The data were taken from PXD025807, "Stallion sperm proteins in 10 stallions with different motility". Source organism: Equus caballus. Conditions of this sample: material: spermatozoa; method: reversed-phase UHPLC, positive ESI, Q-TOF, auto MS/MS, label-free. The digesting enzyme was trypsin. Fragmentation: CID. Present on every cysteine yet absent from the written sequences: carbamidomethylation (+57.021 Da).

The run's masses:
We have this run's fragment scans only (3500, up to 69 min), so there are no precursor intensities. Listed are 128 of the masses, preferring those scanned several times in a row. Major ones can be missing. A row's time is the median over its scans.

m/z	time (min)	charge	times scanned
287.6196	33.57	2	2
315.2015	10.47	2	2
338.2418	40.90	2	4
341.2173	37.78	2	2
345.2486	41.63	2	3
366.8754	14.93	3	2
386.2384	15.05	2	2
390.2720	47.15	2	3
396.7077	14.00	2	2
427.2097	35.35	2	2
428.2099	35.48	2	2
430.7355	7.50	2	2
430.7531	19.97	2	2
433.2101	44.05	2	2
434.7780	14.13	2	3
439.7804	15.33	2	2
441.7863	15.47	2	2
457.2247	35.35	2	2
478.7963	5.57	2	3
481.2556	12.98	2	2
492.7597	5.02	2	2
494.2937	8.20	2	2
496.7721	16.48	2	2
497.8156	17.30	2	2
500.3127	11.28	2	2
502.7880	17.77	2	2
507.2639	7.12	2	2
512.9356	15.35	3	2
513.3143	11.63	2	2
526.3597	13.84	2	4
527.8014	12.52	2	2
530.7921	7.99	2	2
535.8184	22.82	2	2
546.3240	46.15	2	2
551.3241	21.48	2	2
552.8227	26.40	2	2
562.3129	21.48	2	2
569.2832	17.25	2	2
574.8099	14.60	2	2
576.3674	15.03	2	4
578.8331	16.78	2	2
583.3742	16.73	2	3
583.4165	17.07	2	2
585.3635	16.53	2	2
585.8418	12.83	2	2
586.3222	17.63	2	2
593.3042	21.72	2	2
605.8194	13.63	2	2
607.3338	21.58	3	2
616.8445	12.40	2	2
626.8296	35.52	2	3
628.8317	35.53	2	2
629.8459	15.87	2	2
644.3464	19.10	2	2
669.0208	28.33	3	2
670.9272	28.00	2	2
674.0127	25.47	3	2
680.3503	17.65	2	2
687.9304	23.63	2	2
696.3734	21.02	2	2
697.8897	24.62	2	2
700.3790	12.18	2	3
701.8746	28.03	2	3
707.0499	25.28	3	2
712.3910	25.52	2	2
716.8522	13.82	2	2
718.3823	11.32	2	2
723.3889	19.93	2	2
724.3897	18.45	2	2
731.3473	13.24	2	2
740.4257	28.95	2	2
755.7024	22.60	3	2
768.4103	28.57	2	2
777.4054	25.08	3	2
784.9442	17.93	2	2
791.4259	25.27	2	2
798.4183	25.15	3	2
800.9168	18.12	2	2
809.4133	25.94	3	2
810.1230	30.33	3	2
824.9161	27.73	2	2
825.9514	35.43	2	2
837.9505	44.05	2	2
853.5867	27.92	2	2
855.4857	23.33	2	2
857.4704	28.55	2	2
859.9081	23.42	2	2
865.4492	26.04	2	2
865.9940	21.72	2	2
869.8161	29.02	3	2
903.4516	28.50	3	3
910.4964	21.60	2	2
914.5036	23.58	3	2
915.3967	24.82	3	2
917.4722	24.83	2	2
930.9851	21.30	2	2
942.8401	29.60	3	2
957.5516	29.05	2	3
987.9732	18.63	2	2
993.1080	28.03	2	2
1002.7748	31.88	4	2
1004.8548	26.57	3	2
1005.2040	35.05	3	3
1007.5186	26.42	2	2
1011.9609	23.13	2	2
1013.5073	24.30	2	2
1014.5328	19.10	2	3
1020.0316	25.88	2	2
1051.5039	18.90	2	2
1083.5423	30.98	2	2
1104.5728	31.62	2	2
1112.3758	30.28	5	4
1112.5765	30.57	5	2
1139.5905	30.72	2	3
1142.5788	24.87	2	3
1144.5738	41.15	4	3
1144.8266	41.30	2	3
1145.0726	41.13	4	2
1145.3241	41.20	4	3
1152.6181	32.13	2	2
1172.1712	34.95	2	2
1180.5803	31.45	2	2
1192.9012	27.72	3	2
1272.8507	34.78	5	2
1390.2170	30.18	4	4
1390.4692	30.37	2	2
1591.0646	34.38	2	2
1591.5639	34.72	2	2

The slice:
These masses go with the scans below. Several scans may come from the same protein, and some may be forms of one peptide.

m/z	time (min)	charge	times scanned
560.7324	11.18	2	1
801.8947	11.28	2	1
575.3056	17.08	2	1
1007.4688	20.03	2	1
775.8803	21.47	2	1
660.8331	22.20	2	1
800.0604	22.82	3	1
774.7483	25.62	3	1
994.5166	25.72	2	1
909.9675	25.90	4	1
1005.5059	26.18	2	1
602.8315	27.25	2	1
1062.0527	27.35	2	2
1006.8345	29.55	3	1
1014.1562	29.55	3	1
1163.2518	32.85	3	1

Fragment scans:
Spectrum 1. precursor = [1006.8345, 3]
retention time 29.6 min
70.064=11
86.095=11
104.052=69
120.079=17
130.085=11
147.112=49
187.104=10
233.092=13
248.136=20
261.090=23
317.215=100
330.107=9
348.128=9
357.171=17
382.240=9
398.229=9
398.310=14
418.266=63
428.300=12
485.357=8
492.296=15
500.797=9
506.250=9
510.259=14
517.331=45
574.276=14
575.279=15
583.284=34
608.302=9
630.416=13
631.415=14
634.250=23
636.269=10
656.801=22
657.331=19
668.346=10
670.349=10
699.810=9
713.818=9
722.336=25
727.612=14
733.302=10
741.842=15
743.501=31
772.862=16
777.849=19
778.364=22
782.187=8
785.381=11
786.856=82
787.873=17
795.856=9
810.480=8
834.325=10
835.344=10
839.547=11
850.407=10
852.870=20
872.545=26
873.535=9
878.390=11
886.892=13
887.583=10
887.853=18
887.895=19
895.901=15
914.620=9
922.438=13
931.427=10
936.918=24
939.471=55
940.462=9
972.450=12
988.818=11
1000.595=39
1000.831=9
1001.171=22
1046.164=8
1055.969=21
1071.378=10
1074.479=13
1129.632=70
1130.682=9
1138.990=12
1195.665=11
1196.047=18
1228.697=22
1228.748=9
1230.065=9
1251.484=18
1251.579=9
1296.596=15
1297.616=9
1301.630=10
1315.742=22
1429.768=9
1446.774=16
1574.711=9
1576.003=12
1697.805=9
Match: QFAAIHAEAPEFMEMSVEQEILVTGIK [very strong, 98%]
From: ATP synthase subunit beta (ATP5F1B, F6U187)
Explained peaks:
317.22  y3
786.86  b14++
1129.63  y10
104.05  Imm-M
418.27  y4
939.47  b9
147.11  y1
517.33  y5
1000.60  y9
583.28  b11++
743.50  y7
872.55  y8
722.34  b13++
936.92  b17-NH3++
261.09  int ME
634.25  int PEFME
1315.74  y12
1228.70  y11
1001.17  parent-NH3+++
248.14  a2
777.85  b14-H2O++
120.08  Imm-F
1446.77  y13
895.90  b16++
492.30  y9-NH3++
574.28  b11-H2O++
922.44  b9-NH3
233.09  int ME-CO
630.42  y6
886.89  b16-H2O++
86.10  Imm-L/I
130.09  y1-NH3
70.06  Imm-P
668.35  b6
850.41  b8-H2O
1000.83  parent-H2O+++
713.82  b13-NH3++
500.80  y9++
1429.77  y13-NH3
1251.58  b22++

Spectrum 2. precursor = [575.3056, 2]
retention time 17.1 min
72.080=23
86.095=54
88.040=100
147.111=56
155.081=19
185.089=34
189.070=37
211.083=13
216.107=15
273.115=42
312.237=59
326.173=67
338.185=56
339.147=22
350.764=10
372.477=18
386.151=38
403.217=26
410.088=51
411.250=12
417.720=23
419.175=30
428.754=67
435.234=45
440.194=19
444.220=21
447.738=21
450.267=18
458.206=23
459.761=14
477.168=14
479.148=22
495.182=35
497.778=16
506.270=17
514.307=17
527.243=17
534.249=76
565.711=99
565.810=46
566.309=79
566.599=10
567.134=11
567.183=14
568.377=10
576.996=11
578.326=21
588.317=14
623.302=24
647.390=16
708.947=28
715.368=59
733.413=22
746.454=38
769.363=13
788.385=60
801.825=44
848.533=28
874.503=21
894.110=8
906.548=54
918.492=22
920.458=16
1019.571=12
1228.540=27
Match: MGSQVIVPYR [very strong, 99%]
From: NADH dehydrogenase [ubiquinone] 1 alpha subcomplex subunit 9, mitochondrial (K9K273)
Explained peaks:
566.31  parent-H2O++
715.37  b7
338.19  y2
86.10  Imm-L/I
435.23  y3
746.45  y6
386.15  b4-H2O
189.07  b2
72.08  Imm-V
874.50  y7
647.39  y5

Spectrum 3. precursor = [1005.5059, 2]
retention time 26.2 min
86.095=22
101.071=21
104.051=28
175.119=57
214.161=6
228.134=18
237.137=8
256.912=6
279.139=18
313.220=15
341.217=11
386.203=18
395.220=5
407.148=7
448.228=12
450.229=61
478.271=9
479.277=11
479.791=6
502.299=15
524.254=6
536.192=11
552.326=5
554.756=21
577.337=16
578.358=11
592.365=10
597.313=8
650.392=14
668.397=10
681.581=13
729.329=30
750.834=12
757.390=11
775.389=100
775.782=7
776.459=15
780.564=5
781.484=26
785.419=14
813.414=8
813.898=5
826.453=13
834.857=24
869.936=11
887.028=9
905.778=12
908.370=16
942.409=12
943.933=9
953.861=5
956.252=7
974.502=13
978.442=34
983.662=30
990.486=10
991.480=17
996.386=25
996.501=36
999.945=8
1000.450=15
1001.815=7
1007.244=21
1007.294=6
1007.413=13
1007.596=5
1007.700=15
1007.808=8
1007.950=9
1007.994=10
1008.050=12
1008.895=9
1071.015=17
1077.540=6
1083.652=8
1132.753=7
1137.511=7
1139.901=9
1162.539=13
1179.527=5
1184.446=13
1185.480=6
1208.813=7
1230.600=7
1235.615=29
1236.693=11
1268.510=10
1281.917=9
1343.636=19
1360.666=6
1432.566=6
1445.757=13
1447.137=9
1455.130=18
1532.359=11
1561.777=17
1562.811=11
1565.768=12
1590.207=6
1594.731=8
Match: unidentified

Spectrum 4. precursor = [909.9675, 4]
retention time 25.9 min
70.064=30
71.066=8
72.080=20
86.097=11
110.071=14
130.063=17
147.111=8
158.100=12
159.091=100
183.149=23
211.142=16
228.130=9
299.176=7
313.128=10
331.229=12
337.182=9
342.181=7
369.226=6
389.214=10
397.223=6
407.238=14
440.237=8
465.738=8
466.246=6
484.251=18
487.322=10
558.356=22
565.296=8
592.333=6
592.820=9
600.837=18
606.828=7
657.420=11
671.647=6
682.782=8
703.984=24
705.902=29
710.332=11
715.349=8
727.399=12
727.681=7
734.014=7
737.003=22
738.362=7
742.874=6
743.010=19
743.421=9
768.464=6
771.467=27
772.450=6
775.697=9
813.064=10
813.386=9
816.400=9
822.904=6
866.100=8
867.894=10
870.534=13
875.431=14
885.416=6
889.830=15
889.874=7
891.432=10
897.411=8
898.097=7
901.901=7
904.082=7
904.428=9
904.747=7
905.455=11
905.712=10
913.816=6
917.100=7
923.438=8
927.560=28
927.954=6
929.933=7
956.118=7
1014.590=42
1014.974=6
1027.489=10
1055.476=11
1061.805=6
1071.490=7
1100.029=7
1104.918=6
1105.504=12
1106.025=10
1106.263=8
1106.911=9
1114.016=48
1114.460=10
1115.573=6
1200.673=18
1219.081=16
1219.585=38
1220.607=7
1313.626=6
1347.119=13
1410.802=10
Match: LGVHPTSCHGWIIGEHGDSSVPLWSGVNVAGVALK [strong, 90%]
From: L-lactate dehydrogenase (LDHC, A0A5F5PIH4)
Explained peaks:
159.09  Imm-W
1114.02  b21++
1014.59  y11
1219.59  b23++ M+1
70.06  Imm-P
705.90  y14++
927.56  y10
771.47  y8
183.15  int PL-CO
558.36  y6
72.08  Imm-V
743.01  b21+++
1200.67  y12
484.25  int PLWS
600.84  y12++
1219.08  b23++
211.14  int PL
407.24  b4
110.07  Imm-H
870.53  y9
331.23  y3
657.42  y7
905.46  parent-H2O++++
1055.48  b20-H2O++
86.10  Imm-L/I
813.06  b23+++
905.71  parent-NH3++++
487.32  y5
1410.80  y14
891.43  b16++
147.11  y1
956.12  b27+++
904.08  b25+++
822.90  b15++
592.33  y12-NH3++
397.22  int PLW

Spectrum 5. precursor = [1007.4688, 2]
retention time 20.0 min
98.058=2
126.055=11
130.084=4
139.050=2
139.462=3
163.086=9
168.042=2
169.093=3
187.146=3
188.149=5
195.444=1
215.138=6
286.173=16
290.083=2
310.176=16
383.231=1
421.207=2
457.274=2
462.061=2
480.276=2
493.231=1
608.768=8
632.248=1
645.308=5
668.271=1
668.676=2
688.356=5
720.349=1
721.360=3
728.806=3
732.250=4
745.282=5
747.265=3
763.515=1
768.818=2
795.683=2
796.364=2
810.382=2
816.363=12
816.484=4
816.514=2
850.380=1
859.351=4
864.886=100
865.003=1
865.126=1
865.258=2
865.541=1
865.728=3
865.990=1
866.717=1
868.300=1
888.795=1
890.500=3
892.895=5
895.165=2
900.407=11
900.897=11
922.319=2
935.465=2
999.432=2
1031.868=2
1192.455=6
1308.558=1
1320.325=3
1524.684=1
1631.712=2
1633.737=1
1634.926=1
Match: TLAPPPEALDCPTCCLAK [strong, 90%]
From: BTB domain-containing protein (LOC100066986, F7A6Z7)
Explained peaks:
864.89  y15++
286.17  b3
816.36  y14++
900.41  y16++
215.14  b2
688.36  b7-H2O
187.15  a2
890.50  b9
1631.71  y14
480.28  b5
421.21  int PPPE
383.23  b4
1308.56  y11
632.25  int PTCCL

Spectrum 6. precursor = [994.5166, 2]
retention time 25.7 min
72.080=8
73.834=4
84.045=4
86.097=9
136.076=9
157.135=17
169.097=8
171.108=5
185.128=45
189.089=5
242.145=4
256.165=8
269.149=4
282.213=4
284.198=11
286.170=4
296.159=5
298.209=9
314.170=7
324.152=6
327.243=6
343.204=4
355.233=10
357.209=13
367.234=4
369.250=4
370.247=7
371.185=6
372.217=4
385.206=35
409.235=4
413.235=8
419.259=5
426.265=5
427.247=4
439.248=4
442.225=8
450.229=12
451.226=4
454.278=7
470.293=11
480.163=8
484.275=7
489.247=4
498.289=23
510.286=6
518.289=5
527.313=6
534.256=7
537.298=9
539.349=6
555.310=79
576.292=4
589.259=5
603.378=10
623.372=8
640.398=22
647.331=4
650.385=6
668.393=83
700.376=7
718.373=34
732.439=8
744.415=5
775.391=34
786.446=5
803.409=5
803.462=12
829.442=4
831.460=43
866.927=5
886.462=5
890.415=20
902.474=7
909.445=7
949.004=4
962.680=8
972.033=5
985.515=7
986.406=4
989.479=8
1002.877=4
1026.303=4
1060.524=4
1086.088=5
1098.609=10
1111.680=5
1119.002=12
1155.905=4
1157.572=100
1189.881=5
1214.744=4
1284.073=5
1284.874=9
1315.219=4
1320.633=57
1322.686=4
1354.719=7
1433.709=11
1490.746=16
Match: AIAELGIYPAVDPLDSTSR [very strong, 99%]
From: ATP synthase subunit beta (ATP5F1B, F6U187)
Explained peaks:
1157.57  y11
668.39  b7
555.31  b6
1320.63  y12
185.13  b2
831.46  b8
385.21  b4
775.39  y7
498.29  b5
640.40  a7
890.42  y8
157.14  a2
1490.75  y14
357.21  a4
803.46  a8
450.23  y4
1433.71  y13
284.20  int LGI
470.29  a5
1098.61  b11
537.30  b6-H2O
86.10  Imm-L/I
136.08  Imm-Y
413.24  int ELGI
169.10  int PA
989.48  y9
72.08  Imm-V
256.17  b3
314.17  int IAE
985.52  parent-H2O++
527.31  a6
650.39  b7-H2O
866.93  y16++
296.16  int IAE-H2O
1060.52  y10
84.05  Imm-E-H2O

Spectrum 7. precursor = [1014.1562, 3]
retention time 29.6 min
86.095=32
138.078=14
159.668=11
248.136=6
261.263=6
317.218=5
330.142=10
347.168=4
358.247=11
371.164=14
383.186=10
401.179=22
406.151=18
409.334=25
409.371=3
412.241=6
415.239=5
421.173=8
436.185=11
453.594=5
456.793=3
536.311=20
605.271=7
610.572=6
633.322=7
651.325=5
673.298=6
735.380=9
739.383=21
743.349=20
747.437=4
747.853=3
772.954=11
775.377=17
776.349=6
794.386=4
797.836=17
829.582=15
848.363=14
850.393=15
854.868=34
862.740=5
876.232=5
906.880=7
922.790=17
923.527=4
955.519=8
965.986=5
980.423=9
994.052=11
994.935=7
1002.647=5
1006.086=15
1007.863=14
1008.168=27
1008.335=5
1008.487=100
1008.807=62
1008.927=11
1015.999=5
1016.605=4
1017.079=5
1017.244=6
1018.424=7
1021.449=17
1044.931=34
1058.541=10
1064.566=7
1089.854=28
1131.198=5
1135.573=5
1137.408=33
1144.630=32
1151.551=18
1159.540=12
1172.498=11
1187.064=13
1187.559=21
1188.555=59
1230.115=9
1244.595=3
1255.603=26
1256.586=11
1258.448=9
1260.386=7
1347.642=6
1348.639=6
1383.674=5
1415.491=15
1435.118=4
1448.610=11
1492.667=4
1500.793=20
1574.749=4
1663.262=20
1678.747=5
Match: not identified

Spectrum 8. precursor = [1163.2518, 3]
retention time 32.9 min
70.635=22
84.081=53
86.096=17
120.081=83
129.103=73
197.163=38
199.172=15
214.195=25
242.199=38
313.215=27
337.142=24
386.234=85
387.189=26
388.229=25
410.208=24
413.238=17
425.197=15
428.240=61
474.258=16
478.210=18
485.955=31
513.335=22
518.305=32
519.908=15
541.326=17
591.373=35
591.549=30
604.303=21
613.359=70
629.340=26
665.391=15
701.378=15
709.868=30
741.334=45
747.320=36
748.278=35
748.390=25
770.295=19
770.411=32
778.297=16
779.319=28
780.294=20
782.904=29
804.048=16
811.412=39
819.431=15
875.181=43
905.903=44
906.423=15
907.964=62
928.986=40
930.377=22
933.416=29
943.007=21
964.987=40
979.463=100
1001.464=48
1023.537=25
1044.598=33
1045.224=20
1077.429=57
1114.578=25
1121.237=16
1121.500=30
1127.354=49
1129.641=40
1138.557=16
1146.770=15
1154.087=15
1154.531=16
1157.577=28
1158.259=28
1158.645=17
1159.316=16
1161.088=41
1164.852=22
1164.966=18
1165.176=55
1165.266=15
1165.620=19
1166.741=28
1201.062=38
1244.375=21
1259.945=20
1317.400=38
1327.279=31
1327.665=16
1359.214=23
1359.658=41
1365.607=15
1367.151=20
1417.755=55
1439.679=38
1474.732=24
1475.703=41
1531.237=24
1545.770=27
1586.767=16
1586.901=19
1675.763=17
Match: KLADLCTGLQGFLIFHSFGGGTGSGFASLLMER [strong, 90%]
From: Tubulin alpha chain (LOC100072403, F6R810)
Explained peaks:
979.46  y19++
120.08  Imm-F
1417.76  b13
84.08  Imm-K-NH3
1161.09  b22++
1439.68  y15
1157.58  b11
1023.54  y9
748.39  y6
214.20  a2
513.34  a5
541.33  b5
86.10  Imm-L/I
1586.77  y16
701.38  b6
819.43  y7

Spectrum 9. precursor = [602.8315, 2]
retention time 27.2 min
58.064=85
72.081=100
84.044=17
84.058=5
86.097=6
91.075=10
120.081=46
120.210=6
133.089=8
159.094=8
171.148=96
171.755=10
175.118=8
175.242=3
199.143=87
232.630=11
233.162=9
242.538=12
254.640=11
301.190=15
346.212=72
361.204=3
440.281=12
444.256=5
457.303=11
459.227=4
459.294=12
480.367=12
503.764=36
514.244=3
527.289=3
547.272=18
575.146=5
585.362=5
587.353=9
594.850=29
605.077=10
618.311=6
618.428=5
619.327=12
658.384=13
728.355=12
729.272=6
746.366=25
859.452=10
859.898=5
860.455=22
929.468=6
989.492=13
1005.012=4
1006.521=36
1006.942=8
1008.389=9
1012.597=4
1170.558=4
Match: VVFIQAWWR [very strong, 99%]
From: IQ motif containing F5 (IQCF5, F6PJS5)
Explained peaks:
72.08  Imm-V
171.15  a2
199.14  b2
346.21  b3
120.08  Imm-F
503.76  y7++
1006.52  y7
746.37  y5
547.27  y3
84.04  Imm-Q-NH3
989.49  y7-NH3
658.38  b6
459.29  b4
859.45  y6
587.35  b5
175.12  y1
159.09  Imm-W
618.31  y4
86.10  Imm-L/I

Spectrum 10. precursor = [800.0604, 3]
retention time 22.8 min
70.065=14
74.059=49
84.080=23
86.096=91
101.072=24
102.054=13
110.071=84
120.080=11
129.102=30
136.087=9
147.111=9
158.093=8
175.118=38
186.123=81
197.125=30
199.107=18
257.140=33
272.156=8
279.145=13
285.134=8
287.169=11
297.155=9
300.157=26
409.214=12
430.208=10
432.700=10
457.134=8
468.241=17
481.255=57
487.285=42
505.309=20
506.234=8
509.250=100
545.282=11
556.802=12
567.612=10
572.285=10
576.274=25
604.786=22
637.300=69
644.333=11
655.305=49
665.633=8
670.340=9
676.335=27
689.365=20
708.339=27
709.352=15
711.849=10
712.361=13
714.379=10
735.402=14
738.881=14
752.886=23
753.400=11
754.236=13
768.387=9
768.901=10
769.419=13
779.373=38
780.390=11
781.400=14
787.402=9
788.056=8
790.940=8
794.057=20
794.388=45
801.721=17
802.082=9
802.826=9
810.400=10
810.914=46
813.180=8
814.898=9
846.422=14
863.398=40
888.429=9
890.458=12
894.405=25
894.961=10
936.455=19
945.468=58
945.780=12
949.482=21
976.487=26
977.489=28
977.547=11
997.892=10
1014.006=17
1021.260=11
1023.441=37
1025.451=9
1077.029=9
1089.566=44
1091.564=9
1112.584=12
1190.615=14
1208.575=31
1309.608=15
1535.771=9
Match: [Gln->pyro-Glu]-QLFHPEQLITGKEDAANNYAR [very strong, 99%]
From: Tubulin alpha chain (LOC100072403, F6R810)
Explained peaks:
509.25  b4
86.10  Imm-L/I
110.07  Imm-H
186.12  int GK
637.30  y5
945.47  y17++
481.26  a4
655.31  y12++
74.06  Imm-T
794.39  parent-NH3+++
1089.57  b9
863.40  b7
175.12  y1
779.37  y7
1023.44  y9
257.14  int FH-CO
1208.58  y11
197.13  a2
977.49  b8 M+1
676.34  y18+++
708.34  y6
976.49  b8
894.41  y8
576.27  y10++
101.07  Imm-Q
84.08  Imm-K-NH3
752.89  b13++
604.79  y11++
794.06  parent-H2O+++
936.46  y17-H2O++
1014.01  y18++
468.24  int PEQL
1309.61  y12
70.07  Imm-P
1190.62  b10
102.05  Imm-E
409.21  y3
120.08  Imm-F
545.28  b9++
287.17  int TGK
810.40  b14++
711.85  y13++
768.39  y14++
1077.03  b19++
888.43  y16-NH3++
1535.77  y14
158.09  y1-NH3
506.23  y4-NH3
285.13  int FH

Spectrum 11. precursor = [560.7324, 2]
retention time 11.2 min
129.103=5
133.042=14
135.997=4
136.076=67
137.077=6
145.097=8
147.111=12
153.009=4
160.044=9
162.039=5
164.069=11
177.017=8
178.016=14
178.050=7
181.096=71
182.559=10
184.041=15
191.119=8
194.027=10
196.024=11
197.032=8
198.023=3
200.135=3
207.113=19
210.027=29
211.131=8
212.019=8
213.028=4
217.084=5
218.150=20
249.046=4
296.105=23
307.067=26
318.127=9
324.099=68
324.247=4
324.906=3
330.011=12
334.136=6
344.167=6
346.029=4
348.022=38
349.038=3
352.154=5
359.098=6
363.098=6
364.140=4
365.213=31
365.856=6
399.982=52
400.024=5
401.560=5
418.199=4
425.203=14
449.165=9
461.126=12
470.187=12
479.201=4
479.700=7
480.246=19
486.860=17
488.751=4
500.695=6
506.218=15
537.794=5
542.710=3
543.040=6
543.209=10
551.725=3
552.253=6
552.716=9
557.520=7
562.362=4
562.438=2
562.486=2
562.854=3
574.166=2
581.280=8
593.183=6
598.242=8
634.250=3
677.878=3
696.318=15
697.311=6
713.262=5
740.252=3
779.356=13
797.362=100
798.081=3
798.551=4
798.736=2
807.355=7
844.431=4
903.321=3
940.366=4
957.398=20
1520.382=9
Match: YCTDTDFAK [very strong, 99%]
From: Fibronectin type-II domain-containing protein (A0A3Q2I063)
Explained peaks:
797.36  y7
324.10  b2
136.08  Imm-Y
365.21  y3
296.11  a2
957.40  y8
218.15  y2
480.25  y4
696.32  y6
133.04  Imm-C(cam)
779.36  y7-H2O
147.11  y1
318.13  int TDT
334.14  int DFA
129.10  y1-H2O
479.20  y8++
940.37  y8-NH3
903.32  b7
551.73  parent-H2O++

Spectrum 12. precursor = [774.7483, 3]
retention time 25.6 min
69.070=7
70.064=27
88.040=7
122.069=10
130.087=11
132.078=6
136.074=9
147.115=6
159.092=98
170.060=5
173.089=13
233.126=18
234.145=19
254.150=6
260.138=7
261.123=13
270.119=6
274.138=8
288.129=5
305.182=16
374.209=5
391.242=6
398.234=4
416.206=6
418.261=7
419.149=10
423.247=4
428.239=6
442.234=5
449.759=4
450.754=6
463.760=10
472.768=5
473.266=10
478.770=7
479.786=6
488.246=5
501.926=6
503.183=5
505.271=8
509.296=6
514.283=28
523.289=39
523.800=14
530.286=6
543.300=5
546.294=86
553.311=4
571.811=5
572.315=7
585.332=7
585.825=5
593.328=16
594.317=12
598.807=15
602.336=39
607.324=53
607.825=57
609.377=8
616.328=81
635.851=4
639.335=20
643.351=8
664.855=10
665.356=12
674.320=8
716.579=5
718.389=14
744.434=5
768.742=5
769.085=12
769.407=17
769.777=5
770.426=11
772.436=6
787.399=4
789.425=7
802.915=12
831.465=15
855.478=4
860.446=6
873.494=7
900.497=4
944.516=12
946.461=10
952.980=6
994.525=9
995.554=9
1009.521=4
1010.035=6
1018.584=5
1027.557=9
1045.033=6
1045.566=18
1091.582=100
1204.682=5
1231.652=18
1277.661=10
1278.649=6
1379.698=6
Match: AKRPGVYTATWPYLNWIASK [very strong, 99%]
From: Acrosin (ACR, F6ZRT9)
Explained peaks:
1091.58  y9
159.09  Imm-W
546.29  y9++
616.33  b11++
607.83  b11-NH3++
607.32  b11-H2O++
523.29  b10++
514.28  b10-H2O++
70.06  Imm-P
639.34  y10++
234.15  y2
1045.57  b10
233.13  int PY-CO
1231.65  b11
305.18  y3
831.47  y7
718.39  y6
173.09  int TA
261.12  int PY
665.36  b12++ M+1
802.92  b14++
944.52  b9
769.09  parent-NH3+++
130.09  y1-NH3
664.86  b12++
463.76  b9-H2O++
1277.66  y10
1027.56  b10-H2O
994.53  y8
136.07  Imm-Y
674.32  int PYLNW
274.14  int TAT
609.38  b6
873.49  b8
418.26  y4
772.44  b7
1045.03  b18++
952.98  b16++
254.15  int PGV
428.24  b8-H2O++
147.12  y1
488.25  int PYLN
472.77  b9++
768.74  parent-H2O+++
855.48  b8-H2O
1009.52  b17++

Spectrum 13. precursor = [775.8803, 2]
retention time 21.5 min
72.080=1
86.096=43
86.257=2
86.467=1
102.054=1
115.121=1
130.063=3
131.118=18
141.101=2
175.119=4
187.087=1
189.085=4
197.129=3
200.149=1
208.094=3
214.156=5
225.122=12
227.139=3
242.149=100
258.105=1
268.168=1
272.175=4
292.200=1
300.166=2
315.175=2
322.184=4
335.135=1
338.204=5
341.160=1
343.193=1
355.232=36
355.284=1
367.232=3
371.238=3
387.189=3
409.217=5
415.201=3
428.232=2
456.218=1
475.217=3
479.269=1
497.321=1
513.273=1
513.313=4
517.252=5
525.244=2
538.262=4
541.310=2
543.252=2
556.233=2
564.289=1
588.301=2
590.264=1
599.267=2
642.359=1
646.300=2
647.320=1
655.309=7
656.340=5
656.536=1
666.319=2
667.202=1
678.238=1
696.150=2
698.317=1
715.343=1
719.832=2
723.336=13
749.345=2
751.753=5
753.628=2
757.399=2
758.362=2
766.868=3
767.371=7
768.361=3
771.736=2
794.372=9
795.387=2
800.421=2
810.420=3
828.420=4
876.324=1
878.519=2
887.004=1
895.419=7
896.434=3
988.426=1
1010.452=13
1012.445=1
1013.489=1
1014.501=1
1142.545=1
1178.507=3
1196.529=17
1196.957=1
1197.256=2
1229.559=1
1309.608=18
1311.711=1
Match: LQIWDTAGQESFR [very strong, 99%]
From: RAB2A, member RAS oncogene family (RAB2A, A0A9L0T9H4)
Explained peaks:
242.15  b2
86.10  Imm-L/I
355.23  b3
1309.61  y11
1196.53  y10
1010.45  y9
723.34  y6
225.12  b2-NH3
794.37  y7
895.42  y8
655.31  y11++
767.37  parent-NH3++
409.22  y3
338.20  b3-NH3
656.34  b5
214.16  a2
538.26  y4
175.12  y1
513.31  a4
828.42  b7
322.18  y2
766.87  parent-H2O++
1178.51  y10-H2O
810.42  b7-H2O
541.31  b4
800.42  a7
757.40  b6
646.30  y11-H2O++
666.32  y5
543.25  int QIWD
102.05  Imm-E
1229.56  b11
1014.50  b9 M+1
258.11  int QE
590.26  y10-NH3++
1142.55  b10
1013.49  b9

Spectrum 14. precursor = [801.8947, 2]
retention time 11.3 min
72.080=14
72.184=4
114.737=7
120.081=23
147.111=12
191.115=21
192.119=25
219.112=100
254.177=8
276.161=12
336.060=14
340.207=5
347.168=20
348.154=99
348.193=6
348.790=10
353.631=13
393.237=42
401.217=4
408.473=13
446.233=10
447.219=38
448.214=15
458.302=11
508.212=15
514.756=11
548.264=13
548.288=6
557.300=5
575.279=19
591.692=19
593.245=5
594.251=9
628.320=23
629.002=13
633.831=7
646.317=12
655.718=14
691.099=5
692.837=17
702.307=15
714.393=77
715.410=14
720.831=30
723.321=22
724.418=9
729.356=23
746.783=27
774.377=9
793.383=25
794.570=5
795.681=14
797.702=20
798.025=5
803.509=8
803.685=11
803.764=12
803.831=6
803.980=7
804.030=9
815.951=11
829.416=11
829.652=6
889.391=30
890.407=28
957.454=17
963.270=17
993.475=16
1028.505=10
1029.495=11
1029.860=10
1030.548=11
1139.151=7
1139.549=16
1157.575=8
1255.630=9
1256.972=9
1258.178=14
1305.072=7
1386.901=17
Match: AFEVQAQDPNRAEK [very strong, 99%]
From: Solute carrier family 2, facilitated glucose transporter member 3 (SLC2A3, A0A9L0RYT5)
Explained peaks:
219.11  b2
348.15  b3
714.39  y6
447.22  b4
889.39  b8
793.38  parent-NH3++
628.32  y11++
120.08  Imm-F
191.12  a2
575.28  b5
692.84  y12++
957.45  y8
1139.55  y10-NH3
72.08  Imm-V
147.11  y1
646.32  b6
829.42  y7
514.76  y9++
1028.51  y9
1255.63  y11
774.38  b7

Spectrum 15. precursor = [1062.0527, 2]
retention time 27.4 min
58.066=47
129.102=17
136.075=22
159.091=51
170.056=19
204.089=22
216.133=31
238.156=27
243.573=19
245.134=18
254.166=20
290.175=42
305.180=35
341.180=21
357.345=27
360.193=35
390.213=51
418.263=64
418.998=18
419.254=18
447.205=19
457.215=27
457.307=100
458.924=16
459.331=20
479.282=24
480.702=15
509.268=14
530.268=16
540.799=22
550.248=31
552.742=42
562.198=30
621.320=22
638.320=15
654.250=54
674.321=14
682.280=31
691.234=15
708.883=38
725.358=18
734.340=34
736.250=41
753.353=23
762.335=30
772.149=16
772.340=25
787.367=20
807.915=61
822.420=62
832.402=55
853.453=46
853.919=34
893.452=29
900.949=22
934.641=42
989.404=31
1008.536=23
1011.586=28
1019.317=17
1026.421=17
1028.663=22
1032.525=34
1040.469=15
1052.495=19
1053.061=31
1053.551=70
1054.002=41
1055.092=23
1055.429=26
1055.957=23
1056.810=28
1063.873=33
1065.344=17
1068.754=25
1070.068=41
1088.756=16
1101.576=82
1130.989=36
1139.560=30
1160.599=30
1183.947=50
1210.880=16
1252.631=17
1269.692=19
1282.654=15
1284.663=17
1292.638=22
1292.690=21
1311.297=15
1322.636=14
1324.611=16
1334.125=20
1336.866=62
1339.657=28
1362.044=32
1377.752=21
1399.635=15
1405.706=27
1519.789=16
Compared with scan 12, the neutral mass is about 199.13 Da lighter. The peaks in common include that scan's y3 and y4. Moved by the same mass: scan 12's b11 to 1032.53 (b9 here).
Match: RPGVYTATWPYLNWIASK [strong, 90%]
From: Acrosin (ACR, F6ZRT9)
Explained peaks:
1053.55  parent-NH3++
418.26  y4
159.09  Imm-W
305.18  y3
1032.53  b9
1053.06  parent-H2O++
216.13  y2-H2O
1405.71  b12
900.95  b15-H2O++
1292.64  b11
136.08  Imm-Y
254.17  b2
129.10  y1-H2O
1519.79  b13
638.32  b11-NH3++

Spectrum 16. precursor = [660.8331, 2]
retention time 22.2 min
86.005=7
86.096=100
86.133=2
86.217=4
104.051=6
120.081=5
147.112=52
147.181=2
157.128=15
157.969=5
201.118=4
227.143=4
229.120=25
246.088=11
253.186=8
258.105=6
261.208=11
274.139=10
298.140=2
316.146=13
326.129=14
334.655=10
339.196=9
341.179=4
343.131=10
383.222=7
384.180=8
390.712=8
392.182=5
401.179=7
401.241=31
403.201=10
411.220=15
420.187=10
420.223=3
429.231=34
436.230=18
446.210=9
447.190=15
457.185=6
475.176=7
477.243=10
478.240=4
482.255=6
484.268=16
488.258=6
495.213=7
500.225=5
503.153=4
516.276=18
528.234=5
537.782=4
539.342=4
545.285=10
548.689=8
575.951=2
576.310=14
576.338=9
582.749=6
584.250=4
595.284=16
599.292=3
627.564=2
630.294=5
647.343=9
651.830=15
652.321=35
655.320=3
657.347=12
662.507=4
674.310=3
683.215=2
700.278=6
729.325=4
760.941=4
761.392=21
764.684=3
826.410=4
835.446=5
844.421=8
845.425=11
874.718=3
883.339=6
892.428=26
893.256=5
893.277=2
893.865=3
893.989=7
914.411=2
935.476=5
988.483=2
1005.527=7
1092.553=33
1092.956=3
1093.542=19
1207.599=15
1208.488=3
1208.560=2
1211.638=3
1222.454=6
Match: IDSLMNAVGCLK [very strong, 99%]
From: Outer dense fiber protein 2 (ODF2, A0A3Q2H439)
Explained peaks:
86.10  Imm-L/I
147.11  y1
652.32  parent-NH3++
429.23  b4
1092.55  y10
892.43  y8
229.12  b2
761.39  y7
595.28  y11-H2O++
651.83  parent-H2O++
447.19  int DSLM
1207.60  y11
411.22  b4-H2O
576.31  y5
316.15  b3
246.09  int MN
403.20  y3-NH3
477.24  y4
647.34  y6
844.42  b8
1005.53  y9
104.05  Imm-M
826.41  b8-H2O
537.78  y10-H2O++
201.12  a2
674.31  b6
420.22  y3
298.14  b3-H2O
988.48  y9-NH3

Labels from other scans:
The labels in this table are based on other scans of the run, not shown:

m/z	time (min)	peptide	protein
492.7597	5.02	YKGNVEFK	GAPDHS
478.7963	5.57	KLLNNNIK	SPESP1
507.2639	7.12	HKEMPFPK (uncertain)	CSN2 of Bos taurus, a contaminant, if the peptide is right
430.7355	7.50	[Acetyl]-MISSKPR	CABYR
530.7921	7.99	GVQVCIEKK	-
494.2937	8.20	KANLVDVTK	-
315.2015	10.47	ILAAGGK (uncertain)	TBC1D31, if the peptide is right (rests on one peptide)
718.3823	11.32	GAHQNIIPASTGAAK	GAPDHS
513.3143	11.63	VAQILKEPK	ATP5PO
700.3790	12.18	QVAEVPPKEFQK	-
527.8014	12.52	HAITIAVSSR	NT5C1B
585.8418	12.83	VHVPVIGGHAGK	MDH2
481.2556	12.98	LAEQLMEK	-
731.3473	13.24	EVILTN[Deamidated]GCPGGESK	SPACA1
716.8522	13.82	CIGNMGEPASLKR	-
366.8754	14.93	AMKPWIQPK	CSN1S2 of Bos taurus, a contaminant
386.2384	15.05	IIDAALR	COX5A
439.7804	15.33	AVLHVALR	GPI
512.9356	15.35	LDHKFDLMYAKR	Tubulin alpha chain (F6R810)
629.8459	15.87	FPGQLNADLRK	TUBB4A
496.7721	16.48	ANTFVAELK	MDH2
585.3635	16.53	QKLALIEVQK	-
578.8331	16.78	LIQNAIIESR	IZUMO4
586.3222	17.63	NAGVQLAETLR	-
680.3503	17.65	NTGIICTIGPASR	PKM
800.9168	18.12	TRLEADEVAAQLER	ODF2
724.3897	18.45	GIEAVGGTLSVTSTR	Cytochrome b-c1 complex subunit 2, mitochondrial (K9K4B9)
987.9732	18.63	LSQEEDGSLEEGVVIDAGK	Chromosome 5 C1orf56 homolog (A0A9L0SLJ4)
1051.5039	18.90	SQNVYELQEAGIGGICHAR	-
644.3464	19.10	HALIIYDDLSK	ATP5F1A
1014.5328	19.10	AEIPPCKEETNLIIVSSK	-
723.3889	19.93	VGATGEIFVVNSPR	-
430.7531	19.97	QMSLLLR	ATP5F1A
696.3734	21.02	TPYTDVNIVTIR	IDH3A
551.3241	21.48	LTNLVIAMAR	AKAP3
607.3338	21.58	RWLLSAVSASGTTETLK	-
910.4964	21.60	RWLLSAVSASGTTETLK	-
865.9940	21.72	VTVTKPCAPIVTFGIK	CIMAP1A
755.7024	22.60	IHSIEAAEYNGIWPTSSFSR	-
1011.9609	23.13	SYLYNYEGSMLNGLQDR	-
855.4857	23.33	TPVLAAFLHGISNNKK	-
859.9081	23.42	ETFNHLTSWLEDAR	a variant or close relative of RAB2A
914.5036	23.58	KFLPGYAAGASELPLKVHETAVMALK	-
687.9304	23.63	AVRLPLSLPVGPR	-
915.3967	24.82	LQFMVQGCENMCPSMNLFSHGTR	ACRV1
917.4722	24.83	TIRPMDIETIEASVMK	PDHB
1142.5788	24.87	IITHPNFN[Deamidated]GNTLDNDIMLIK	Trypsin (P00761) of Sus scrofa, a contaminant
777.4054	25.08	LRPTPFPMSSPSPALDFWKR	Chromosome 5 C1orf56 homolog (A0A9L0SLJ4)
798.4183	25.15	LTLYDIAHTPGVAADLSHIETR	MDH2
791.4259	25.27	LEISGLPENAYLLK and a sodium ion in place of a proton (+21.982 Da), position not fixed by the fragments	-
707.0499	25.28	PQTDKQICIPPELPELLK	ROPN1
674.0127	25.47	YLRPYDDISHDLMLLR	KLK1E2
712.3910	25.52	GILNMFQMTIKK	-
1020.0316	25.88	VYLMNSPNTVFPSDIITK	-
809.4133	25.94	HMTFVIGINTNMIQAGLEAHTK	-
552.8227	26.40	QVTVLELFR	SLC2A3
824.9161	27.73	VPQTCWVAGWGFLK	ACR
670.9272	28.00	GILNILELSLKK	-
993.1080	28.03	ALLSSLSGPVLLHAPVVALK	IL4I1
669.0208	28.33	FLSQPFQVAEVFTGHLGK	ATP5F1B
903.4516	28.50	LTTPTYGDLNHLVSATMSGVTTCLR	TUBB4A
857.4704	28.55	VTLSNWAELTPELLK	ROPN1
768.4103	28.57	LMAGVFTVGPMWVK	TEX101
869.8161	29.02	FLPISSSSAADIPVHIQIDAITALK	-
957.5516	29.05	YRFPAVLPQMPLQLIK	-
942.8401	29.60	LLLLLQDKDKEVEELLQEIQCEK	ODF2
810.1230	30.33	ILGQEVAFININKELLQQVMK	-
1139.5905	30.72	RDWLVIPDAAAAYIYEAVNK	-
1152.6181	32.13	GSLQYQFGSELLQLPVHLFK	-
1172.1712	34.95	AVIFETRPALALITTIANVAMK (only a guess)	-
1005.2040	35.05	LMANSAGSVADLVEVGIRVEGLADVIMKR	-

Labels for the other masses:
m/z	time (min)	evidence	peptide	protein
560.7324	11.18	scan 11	YCTDTDFAK	Fibronectin type-II domain-containing protein (A0A3Q2I063)
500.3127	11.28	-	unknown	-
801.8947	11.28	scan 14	AFEVQAQDPNRAEK	SLC2A3
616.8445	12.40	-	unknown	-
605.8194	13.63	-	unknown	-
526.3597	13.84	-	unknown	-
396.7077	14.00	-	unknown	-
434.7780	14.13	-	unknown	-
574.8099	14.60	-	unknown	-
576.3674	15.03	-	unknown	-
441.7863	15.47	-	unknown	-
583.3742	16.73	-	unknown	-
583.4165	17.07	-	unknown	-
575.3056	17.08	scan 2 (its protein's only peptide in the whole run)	MGSQVIVPYR	NADH dehydrogenase [ubiquinone] 1 alpha subcomplex subunit 9, mitochondrial (K9K273) (rests on one peptide)
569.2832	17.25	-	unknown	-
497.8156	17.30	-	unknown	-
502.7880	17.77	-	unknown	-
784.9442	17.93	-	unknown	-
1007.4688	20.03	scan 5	TLAPPPEALDCPTCCLAK	BTB domain-containing protein (F7A6Z7)
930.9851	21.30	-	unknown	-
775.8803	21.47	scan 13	LQIWDTAGQESFR	RAB2A
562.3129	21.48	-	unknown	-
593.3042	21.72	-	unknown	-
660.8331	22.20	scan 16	IDSLMNAVGCLK	ODF2
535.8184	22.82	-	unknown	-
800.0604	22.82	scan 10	[Gln->pyro-Glu]-QLFHPEQLITGKEDAANNYAR	Tubulin alpha chain (F6R810)
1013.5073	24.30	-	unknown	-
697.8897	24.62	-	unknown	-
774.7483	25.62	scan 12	AKRPGVYTATWPYLNWIASK	ACR
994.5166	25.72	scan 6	AIAELGIYPAVDPLDSTSR	ATP5F1B
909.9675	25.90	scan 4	LGVHPTSCHGWIIGEHGDSSVPLWSGVNVAGVALK	LDHC
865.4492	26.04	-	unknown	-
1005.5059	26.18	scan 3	unknown	-
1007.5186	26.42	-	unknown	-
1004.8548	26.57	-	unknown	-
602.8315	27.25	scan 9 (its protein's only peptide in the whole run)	VVFIQAWWR	IQCF5 (rests on one peptide)
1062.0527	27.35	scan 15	RPGVYTATWPYLNWIASK	ACR
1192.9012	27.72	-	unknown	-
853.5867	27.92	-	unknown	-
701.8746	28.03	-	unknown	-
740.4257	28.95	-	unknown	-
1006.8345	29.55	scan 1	QFAAIHAEAPEFMEMSVEQEILVTGIK	ATP5F1B
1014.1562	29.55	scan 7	unknown	-
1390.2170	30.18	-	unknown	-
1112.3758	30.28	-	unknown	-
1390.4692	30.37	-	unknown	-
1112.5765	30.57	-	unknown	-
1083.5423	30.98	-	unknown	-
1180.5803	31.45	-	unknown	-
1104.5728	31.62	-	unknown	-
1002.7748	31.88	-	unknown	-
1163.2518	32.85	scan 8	KLADLCTGLQGFLIFHSFGGGTGSGFASLLMER	Tubulin alpha chain (F6R810)
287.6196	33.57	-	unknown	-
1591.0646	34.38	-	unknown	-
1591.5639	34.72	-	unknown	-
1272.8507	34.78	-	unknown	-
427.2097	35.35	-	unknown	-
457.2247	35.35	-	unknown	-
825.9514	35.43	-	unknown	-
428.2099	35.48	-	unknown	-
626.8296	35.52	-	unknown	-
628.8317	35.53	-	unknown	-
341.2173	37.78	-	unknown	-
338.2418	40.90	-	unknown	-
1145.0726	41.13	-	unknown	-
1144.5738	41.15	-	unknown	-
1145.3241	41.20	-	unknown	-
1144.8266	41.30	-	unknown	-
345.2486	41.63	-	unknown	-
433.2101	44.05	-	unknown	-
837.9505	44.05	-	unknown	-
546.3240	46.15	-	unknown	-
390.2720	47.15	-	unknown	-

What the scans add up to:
- Scans 1 and 6: 2 peptides of ATP synthase subunit beta (ATP5F1B, F6U187). These scans cover residues 162-188 and 388-406 of its 487 residues.
- Scans 8 and 10: 2 peptides of Tubulin alpha chain (LOC100072403, F6R810). These scans cover residues 85-105 and 124-156 of its 461 residues.
- Scans 12 and 15: 2 peptides of Acrosin (ACR, F6ZRT9). These scans cover residues 270-289 of its 402 residues.